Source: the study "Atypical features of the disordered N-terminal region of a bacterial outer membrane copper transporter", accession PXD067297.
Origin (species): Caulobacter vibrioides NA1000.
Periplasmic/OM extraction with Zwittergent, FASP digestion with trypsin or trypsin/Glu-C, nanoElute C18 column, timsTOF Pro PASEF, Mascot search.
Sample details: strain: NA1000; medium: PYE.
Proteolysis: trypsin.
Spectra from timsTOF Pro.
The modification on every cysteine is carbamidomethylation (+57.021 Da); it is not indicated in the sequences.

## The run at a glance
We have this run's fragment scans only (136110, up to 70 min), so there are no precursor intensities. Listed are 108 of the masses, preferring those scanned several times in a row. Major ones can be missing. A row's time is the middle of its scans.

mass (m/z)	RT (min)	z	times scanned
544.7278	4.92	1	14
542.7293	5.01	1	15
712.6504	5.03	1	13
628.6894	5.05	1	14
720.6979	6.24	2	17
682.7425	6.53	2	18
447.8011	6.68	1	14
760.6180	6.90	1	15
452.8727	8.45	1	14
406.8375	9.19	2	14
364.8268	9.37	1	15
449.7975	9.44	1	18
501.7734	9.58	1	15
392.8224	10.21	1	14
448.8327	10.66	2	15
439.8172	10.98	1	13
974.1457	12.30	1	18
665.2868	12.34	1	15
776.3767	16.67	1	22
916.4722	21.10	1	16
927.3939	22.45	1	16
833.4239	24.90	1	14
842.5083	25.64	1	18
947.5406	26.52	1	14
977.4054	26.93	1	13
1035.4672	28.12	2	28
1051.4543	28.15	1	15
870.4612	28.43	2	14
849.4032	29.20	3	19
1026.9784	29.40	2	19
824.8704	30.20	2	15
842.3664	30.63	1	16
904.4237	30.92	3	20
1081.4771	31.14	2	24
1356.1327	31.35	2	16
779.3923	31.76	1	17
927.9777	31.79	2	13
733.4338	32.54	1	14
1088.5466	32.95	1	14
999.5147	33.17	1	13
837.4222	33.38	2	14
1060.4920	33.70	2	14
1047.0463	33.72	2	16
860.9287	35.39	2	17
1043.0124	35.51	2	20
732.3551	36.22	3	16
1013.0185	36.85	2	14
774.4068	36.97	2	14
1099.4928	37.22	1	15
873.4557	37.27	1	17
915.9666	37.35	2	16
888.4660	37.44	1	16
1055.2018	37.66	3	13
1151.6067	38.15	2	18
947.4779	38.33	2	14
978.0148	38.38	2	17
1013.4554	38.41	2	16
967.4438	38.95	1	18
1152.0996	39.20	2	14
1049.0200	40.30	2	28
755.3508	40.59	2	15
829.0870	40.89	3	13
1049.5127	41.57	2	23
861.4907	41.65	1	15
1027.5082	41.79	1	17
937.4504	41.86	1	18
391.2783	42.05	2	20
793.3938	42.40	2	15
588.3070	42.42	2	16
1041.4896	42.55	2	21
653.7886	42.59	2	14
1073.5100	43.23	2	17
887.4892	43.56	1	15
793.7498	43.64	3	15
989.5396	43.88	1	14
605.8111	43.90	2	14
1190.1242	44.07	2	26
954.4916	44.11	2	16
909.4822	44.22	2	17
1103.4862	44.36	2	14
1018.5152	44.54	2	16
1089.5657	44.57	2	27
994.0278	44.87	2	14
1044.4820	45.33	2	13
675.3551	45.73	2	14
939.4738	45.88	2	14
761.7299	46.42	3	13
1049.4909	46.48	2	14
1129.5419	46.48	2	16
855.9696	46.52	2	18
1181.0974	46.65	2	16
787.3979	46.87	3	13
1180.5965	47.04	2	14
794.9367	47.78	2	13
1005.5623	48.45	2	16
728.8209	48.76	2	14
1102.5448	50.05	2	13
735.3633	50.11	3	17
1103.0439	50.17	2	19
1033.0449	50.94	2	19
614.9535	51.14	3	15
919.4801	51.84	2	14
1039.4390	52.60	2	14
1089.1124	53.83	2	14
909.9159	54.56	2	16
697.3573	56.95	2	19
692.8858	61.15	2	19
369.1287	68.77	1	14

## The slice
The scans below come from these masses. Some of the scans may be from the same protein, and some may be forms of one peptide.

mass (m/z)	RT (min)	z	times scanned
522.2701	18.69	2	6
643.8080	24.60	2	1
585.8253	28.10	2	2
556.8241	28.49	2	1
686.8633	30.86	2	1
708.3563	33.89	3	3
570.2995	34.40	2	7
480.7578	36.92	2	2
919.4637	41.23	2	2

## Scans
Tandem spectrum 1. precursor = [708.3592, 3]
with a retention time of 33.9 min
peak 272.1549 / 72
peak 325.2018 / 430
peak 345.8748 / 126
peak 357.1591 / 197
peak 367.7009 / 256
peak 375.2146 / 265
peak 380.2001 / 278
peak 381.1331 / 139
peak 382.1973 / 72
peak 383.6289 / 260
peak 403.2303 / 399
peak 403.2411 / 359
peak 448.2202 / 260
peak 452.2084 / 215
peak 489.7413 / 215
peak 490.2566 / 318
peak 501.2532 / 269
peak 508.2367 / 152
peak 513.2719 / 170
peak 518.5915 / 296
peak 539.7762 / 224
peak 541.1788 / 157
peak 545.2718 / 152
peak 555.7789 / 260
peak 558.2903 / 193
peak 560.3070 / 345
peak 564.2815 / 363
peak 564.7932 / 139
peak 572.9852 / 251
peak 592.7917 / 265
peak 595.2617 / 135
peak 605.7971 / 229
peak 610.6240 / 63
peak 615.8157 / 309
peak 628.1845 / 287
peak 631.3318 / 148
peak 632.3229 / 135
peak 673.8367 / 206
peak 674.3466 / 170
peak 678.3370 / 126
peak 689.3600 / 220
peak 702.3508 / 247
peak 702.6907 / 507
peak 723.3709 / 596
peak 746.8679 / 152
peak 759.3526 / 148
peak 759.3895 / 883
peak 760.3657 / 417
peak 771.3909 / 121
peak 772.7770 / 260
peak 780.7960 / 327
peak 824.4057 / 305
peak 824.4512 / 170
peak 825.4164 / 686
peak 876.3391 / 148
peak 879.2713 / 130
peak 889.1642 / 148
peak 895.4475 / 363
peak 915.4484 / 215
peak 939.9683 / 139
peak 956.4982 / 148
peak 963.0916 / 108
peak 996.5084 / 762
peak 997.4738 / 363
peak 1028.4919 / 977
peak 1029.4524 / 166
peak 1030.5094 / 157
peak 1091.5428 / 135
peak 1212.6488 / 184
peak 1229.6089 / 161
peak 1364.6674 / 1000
Candidate peptides:
* VFRPMQPGDVTATYANIDK 0.99
Protein: UDP-N-acetylglucosamine 4-epimerase (CCNA_02463, A0A0H3CC61)
Marked peaks:
| m/z | ion |
|---|---|
| 357.1591 | internal-PMQ |
| 375.2146 | y3 |
| 380.2001 | b6^2+ |
| 403.2411 | b3 |
| 448.2202 | y8^2+ |
| 489.7413 | y9-H2O^2+ |
| 539.7762 | y10-NH3^2+ |
| 555.7789 | b10-NH3^2+ |
| 560.3070 | y5 |
| 564.2815 | b10^2+ |
| 605.7971 | y11^2+ |
| 631.3318 | b5 |
| 673.8367 | y13-H2O^2+ |
| 702.3508 | precursor-H2O^3+ |
| 702.6907 | precursor-NH3^3+ |
| 723.3709 | y6 |
| 746.8679 | y14^2+ |
| 759.3895 | b6 |
| 824.4057 | y7 |
| 895.4475 | y8 |
| 996.5084 | y9 |
| 1028.4919 | b9 |
| 1364.6674 | y13 |

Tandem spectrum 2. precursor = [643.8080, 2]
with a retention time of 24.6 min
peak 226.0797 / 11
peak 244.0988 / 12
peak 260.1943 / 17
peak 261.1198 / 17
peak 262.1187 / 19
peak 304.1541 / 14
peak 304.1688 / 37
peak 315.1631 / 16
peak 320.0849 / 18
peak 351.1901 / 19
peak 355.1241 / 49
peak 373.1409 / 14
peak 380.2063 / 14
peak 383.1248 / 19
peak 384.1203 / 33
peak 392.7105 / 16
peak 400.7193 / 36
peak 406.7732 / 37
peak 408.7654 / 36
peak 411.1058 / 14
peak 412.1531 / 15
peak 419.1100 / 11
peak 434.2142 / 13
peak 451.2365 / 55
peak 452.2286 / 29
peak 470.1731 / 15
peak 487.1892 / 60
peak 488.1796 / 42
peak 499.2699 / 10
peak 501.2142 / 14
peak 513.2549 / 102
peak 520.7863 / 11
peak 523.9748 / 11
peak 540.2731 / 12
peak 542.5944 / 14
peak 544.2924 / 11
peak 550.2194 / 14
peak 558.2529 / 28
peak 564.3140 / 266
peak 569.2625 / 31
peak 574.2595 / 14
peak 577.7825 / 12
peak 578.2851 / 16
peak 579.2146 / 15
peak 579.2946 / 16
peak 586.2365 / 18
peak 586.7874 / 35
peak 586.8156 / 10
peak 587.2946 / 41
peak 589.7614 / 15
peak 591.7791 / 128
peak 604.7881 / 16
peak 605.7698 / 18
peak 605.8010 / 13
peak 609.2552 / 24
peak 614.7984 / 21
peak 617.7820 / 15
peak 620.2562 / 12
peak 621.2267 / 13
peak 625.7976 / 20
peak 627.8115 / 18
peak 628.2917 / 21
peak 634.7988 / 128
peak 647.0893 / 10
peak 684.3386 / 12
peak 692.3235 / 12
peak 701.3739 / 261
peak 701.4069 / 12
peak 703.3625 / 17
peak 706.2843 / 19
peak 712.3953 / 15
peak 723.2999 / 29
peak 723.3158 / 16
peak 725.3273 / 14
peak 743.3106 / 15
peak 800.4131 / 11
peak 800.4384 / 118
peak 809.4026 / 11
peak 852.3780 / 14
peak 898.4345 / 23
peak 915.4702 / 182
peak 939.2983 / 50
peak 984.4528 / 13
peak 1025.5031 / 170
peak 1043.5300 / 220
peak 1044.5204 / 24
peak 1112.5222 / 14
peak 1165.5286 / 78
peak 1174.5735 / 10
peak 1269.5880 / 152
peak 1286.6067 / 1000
Candidate peptides:
* NEQDVHLFER 0.99
Protein: ATP-dependent protease subunit (CCNA_01522, A0A0H3C7K1)
Marked peaks:
| m/z | ion |
|---|---|
| 226.0797 | b2-H2O |
| 351.1901 | y5^2+ |
| 355.1241 | b3-NH3 |
| 400.7193 | y6^2+ |
| 451.2365 | y3 |
| 513.2549 | y8-H2O^2+ |
| 558.2529 | a5 |
| 564.3140 | y4 |
| 577.7825 | y9-H2O^2+ |
| 578.2851 | y9-NH3^2+ |
| 586.2365 | b5 |
| 586.7874 | y9^2+ |
| 587.2946 | y9^2+ isotope |
| 634.7988 | precursor-H2O^2+ |
| 684.3386 | y5-NH3 |
| 701.3739 | y5 |
| 706.2843 | b6-NH3 |
| 723.2999 | b6 |
| 800.4384 | y6 |
| 898.4345 | y7-NH3 |
| 915.4702 | y7 |
| 1025.5031 | y8-H2O |
| 1043.5300 | y8 |
| 1112.5222 | b9 |
| 1286.6067 | precursor |

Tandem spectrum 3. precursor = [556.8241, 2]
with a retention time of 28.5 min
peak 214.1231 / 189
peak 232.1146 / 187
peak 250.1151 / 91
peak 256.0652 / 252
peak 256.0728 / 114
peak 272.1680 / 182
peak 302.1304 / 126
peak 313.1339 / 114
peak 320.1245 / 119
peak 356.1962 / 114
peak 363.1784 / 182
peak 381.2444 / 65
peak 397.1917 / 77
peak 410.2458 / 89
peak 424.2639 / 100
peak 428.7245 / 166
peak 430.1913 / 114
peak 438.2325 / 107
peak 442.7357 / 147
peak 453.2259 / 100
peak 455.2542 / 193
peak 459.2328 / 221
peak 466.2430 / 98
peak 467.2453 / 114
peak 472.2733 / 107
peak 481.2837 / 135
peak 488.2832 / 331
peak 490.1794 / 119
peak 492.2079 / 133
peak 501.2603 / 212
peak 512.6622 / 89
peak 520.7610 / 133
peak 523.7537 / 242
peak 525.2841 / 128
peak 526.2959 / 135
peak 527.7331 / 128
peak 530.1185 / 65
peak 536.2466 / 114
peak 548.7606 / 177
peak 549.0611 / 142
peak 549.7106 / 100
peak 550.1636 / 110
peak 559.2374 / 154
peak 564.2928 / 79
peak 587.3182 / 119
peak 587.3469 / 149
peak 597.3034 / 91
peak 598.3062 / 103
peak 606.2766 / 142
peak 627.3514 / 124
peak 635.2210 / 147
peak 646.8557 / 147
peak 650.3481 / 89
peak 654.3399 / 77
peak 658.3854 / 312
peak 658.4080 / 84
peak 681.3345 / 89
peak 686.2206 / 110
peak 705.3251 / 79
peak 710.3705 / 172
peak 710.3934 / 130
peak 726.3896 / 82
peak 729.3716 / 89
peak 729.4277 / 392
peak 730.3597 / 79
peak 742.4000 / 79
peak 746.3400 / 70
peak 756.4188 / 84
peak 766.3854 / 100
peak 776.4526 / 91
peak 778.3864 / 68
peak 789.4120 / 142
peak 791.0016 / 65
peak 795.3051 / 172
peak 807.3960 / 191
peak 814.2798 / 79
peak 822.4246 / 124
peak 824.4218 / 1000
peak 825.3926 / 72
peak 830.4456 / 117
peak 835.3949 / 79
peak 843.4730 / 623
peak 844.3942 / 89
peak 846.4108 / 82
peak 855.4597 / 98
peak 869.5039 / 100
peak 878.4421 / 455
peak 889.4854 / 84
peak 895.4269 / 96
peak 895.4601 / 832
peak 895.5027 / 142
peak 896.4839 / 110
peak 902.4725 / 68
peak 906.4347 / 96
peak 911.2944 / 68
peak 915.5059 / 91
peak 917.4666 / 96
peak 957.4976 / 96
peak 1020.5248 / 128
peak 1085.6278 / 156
Candidate peptides:
* VAVNAAVALER 0.99
Protein: ATP-dependent protease subunit (CCNA_01522, A0A0H3C7K1)
Marked peaks:
| m/z | ion |
|---|---|
| 438.2325 | b5-NH3 |
| 455.2542 | b5 |
| 488.2832 | y4 |
| 526.2959 | b6 |
| 587.3469 | y5 |
| 658.3854 | y6 |
| 729.4277 | y7 |
| 843.4730 | y8 |

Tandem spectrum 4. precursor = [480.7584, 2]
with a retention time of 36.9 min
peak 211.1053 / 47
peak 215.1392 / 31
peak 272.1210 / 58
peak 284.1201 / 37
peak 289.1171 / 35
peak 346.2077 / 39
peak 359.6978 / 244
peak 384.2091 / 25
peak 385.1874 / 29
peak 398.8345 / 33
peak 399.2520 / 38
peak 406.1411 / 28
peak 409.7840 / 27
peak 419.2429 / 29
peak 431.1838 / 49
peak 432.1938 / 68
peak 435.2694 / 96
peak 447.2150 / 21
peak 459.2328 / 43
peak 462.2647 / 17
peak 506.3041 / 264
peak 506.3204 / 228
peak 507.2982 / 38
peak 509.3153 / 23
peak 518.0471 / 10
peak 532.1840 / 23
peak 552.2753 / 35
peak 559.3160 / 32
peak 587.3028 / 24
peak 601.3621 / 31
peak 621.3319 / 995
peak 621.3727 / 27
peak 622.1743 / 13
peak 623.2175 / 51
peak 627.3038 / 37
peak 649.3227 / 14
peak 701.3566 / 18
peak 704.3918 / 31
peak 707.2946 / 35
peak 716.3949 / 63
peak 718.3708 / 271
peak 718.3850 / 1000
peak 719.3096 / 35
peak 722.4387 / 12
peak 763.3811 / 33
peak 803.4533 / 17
Candidate peptides:
* ELPDAFLR 0.98
Protein: ATP-dependent protease subunit (CCNA_01522, A0A0H3C7K1)
Marked peaks:
| m/z | ion |
|---|---|
| 215.1392 | a2 |
| 284.1201 | internal-PDA |
| 359.6978 | y6^2+ |
| 435.2694 | y3 |
| 506.3041 | y4 |
| 621.3319 | y5 |
| 701.3566 | y6-NH3 |
| 718.3850 | y6 |

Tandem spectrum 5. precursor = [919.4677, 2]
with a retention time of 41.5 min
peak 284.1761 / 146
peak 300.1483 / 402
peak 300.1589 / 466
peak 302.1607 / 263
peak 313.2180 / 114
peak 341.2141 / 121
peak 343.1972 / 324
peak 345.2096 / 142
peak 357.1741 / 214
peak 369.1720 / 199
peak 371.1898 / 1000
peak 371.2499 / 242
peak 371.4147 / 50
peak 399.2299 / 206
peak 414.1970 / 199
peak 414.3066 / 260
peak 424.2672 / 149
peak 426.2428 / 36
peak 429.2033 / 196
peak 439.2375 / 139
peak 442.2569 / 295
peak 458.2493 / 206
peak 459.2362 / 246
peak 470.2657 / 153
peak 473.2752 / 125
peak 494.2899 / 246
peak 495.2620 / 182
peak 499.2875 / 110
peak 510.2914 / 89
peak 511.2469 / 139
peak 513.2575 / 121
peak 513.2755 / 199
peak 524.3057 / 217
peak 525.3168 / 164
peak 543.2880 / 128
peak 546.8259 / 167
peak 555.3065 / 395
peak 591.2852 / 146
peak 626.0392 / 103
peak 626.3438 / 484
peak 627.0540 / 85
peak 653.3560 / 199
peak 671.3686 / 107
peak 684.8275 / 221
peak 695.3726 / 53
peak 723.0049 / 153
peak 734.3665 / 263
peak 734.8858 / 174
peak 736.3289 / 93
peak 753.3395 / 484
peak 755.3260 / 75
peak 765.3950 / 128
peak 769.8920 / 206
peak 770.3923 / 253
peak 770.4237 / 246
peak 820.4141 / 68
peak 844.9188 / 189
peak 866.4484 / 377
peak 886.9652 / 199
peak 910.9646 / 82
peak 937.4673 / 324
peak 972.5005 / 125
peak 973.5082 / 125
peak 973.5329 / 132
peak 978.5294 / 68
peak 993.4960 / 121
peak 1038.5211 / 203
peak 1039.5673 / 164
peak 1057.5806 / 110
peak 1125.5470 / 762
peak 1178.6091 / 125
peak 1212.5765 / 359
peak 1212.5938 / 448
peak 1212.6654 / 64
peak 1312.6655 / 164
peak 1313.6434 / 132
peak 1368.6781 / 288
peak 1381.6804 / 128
Candidate peptides:
* IADAVGVSSTALYMHFR 0.99
Protein: TetR-family transcriptional regulator (CCNA_01248, A0A0H3C8Z6)
Marked peaks:
| m/z | ion |
|---|---|
| 300.1589 | b3 |
| 343.1972 | a4 |
| 357.1741 | internal-ADAV |
| 371.1898 | b4 |
| 470.2657 | b5 |
| 511.2469 | y8-NH3^2+ |
| 626.3438 | b7 |
| 684.8275 | y12^2+ |
| 695.3726 | b8-H2O |
| 734.3665 | y13^2+ |
| 736.3289 | y5-NH3 |
| 753.3395 | y5 |
| 769.8920 | y14^2+ |
| 770.3923 | y14^2+ isotope |
| 866.4484 | y6 |
| 910.9646 | precursor-NH3^2+ |
| 937.4673 | y7 |
| 972.5005 | b11 |
| 973.5082 | b11 isotope |
| 1038.5211 | y8 |
| 1125.5470 | y9 |
| 1212.5765 | y10 |
| 1368.6781 | y12 |

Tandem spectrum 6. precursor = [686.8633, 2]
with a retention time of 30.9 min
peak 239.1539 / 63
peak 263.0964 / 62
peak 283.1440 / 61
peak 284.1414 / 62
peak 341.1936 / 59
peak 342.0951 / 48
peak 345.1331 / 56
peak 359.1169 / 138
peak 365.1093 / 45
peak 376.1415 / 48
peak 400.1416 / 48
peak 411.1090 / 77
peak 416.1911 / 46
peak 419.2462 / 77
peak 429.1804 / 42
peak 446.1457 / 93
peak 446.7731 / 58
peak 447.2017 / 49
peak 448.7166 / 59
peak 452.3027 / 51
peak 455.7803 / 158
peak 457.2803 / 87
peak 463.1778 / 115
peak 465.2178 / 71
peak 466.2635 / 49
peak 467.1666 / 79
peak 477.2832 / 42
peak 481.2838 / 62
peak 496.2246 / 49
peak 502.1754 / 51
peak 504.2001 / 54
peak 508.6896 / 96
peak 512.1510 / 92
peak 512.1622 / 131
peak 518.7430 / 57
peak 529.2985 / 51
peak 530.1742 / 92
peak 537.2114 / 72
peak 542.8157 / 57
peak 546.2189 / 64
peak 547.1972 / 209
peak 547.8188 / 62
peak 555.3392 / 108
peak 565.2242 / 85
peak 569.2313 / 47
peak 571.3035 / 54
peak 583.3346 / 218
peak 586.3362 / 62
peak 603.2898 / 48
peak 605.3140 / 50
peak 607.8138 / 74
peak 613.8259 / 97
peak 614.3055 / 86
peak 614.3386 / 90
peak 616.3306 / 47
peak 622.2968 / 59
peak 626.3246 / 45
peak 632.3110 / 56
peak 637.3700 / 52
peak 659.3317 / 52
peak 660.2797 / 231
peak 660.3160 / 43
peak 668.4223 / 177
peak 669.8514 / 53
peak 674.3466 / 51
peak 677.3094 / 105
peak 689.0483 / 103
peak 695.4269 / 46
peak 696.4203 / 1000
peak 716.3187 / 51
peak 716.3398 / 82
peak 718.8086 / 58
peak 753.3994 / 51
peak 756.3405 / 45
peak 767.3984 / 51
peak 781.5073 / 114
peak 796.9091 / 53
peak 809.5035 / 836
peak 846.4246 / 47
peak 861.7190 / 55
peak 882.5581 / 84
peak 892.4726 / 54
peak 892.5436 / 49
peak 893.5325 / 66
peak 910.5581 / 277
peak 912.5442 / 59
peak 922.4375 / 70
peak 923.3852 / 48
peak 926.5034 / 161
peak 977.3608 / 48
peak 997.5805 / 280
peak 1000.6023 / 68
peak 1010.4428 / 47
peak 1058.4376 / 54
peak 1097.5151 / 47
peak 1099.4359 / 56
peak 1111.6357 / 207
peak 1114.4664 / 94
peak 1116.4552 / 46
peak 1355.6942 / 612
Candidate peptides:
* VRPVMIITSNNE 0.99
Protein: ATP-dependent protease subunit (CCNA_01522, A0A0H3C7K1)
Marked peaks:
| m/z | ion |
|---|---|
| 239.1539 | b2-NH3 |
| 359.1169 | y3-NH3 |
| 376.1415 | y3 |
| 446.1457 | y4-NH3 |
| 446.7731 | b8-H2O^2+ |
| 452.3027 | b4 |
| 455.7803 | b8^2+ |
| 457.2803 | internal-VMII |
| 463.1778 | y4 |
| 546.2189 | y5-H2O |
| 547.1972 | y5-NH3 |
| 555.3392 | a5 |
| 583.3346 | b5 |
| 660.2797 | y6-NH3 |
| 668.4223 | a6 |
| 677.3094 | y6 |
| 696.4203 | b6 |
| 781.5073 | a7 |
| 809.5035 | b7 |
| 882.5581 | a8 |
| 892.5436 | b8-H2O |
| 893.5325 | b8-NH3 |
| 910.5581 | b8 |
| 997.5805 | b9 |
| 1111.6357 | b10 |

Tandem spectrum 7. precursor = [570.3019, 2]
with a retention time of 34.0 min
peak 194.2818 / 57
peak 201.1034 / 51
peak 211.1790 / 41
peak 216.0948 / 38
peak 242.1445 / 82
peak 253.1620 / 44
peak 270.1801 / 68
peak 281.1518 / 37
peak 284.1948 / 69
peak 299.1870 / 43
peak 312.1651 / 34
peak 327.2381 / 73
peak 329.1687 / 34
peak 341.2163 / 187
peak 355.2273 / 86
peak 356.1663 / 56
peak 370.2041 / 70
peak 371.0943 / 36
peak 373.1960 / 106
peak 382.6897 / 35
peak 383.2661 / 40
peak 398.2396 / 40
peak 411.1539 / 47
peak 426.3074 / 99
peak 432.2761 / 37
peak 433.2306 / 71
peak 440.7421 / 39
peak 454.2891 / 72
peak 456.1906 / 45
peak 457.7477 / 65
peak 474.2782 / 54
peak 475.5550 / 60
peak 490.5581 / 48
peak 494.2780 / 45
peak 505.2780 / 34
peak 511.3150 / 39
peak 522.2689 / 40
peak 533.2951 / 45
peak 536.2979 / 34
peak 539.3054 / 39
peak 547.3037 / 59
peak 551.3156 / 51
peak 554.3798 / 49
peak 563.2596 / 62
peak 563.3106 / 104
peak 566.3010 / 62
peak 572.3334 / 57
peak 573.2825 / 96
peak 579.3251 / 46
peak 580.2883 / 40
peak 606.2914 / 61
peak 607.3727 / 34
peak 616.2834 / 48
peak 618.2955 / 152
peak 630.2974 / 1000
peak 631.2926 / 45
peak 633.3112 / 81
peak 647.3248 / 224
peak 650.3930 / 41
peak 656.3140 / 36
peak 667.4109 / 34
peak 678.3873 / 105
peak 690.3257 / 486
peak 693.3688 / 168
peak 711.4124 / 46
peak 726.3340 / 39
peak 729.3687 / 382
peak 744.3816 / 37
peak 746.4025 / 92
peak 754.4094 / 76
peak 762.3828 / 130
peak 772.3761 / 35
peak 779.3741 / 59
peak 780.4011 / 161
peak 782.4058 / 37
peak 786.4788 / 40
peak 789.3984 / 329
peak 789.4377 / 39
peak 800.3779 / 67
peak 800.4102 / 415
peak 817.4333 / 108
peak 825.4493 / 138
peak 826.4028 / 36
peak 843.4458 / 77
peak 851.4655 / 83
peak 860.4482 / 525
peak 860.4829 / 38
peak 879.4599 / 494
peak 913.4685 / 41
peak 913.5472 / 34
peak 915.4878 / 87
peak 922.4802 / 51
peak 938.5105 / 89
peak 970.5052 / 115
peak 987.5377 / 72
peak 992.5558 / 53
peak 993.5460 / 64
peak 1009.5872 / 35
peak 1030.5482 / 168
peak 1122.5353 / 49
Candidate peptides:
* SNLAGHLSVLE 0.85
Protein: UDP-N-acetylglucosamine 4-epimerase (CCNA_02463, A0A0H3CC61)
Marked peaks:
| m/z | ion |
|---|---|
| 563.2596 | b6-NH3 |
| 580.2883 | b6 |
| 693.3688 | b7 |
| 754.4094 | y7 |
| 762.3828 | b8-H2O |
| 780.4011 | b8 |
| 825.4493 | y8 |
| 879.4599 | b9 |
| 992.5558 | b10 |

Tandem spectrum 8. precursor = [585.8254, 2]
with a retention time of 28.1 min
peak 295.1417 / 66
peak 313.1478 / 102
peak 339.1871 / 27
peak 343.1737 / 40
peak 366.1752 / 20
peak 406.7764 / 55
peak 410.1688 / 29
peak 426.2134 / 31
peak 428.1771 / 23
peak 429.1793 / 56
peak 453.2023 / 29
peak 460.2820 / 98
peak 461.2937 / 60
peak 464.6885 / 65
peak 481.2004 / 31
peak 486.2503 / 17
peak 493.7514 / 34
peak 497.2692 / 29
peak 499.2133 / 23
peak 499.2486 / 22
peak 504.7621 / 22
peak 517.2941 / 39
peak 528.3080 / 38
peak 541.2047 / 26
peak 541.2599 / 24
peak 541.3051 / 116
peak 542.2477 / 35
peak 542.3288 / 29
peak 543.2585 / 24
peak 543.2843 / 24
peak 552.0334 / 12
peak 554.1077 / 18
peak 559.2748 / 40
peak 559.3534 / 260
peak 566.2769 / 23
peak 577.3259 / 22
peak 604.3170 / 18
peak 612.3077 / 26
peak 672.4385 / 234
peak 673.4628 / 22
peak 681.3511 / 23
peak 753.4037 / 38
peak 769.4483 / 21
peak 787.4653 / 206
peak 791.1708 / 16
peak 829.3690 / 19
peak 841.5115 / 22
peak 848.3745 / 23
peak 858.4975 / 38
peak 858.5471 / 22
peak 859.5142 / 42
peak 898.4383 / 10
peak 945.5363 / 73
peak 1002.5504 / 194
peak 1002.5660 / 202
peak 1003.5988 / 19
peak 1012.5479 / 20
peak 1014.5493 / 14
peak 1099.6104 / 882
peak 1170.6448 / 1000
Candidate peptides:
* APGSADIVLTAR 0.99
Protein: Methyltransferase (CCNA_02340, A0A0H3CA74)
Marked peaks:
| m/z | ion |
|---|---|
| 295.1417 | b4-H2O |
| 313.1478 | b4 |
| 366.1752 | b5-H2O |
| 428.1771 | internal-PGSAD |
| 460.2820 | y4 |
| 481.2004 | b6-H2O |
| 499.2133 | b6 |
| 541.2599 | internal-PGSADI |
| 541.3051 | y11-H2O^2+ |
| 542.3288 | y5-NH3 |
| 559.3534 | y5 |
| 612.3077 | b7 |
| 672.4385 | y6 |
| 769.4483 | y7-H2O |
| 787.4653 | y7 |
| 858.4975 | y8 |
| 945.5363 | y9 |
| 1002.5504 | y10 |
| 1099.6104 | y11 |
| 1170.6448 | precursor |

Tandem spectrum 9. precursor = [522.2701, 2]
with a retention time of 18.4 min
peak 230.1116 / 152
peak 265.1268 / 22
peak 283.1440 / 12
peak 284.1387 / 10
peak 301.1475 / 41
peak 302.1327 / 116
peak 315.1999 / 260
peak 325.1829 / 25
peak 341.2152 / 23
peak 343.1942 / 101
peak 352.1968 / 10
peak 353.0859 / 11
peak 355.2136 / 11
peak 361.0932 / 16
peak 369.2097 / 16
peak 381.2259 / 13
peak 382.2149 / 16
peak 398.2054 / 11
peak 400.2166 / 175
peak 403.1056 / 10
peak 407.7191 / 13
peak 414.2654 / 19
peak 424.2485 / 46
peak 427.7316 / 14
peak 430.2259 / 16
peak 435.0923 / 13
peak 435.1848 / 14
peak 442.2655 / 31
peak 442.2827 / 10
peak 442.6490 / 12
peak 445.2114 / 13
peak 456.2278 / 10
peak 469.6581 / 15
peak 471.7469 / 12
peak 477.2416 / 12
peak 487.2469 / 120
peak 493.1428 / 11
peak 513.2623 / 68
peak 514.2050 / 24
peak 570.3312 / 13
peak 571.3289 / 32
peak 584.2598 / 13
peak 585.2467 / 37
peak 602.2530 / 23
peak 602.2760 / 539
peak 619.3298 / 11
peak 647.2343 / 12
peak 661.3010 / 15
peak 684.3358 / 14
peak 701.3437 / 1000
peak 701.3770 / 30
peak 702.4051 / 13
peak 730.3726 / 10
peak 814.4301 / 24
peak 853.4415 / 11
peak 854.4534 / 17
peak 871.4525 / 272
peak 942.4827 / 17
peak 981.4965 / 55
Candidate peptides: no peptide assigned

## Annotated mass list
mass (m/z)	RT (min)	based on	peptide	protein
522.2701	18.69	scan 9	unknown	-
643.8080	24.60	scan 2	NEQDVHLFER	ATP-dependent protease subunit (A0A0H3C7K1)
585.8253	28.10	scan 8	APGSADIVLTAR	Methyltransferase (A0A0H3CA74)
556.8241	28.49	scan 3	VAVNAAVALER	ATP-dependent protease subunit (A0A0H3C7K1)
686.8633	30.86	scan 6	VRPVMIITSNNE	ATP-dependent protease subunit (A0A0H3C7K1)
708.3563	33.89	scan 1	VFRPMQPGDVTATYANIDK	UDP-N-acetylglucosamine 4-epimerase (A0A0H3CC61)
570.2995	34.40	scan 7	SNLAGHLSVLE	UDP-N-acetylglucosamine 4-epimerase (A0A0H3CC61)
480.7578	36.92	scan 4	ELPDAFLR	ATP-dependent protease subunit (A0A0H3C7K1)
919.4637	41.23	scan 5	IADAVGVSSTALYMHFR	TetR-family transcriptional regulator (A0A0H3C8Z6)

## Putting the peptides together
- Scans 1 and 7: 2 peptides of UDP-N-acetylglucosamine 4-epimerase (CCNA_02463, A0A0H3CC61). These scans cover residues 105-115 and 277-295 of its 324 residues.
- Scans 2, 3, 4 and 6: 4 peptides of ATP-dependent protease subunit (CCNA_01522, A0A0H3C7K1). These scans cover residues 19-29, 152-163, 165-172 and 264-273 of its 289 residues.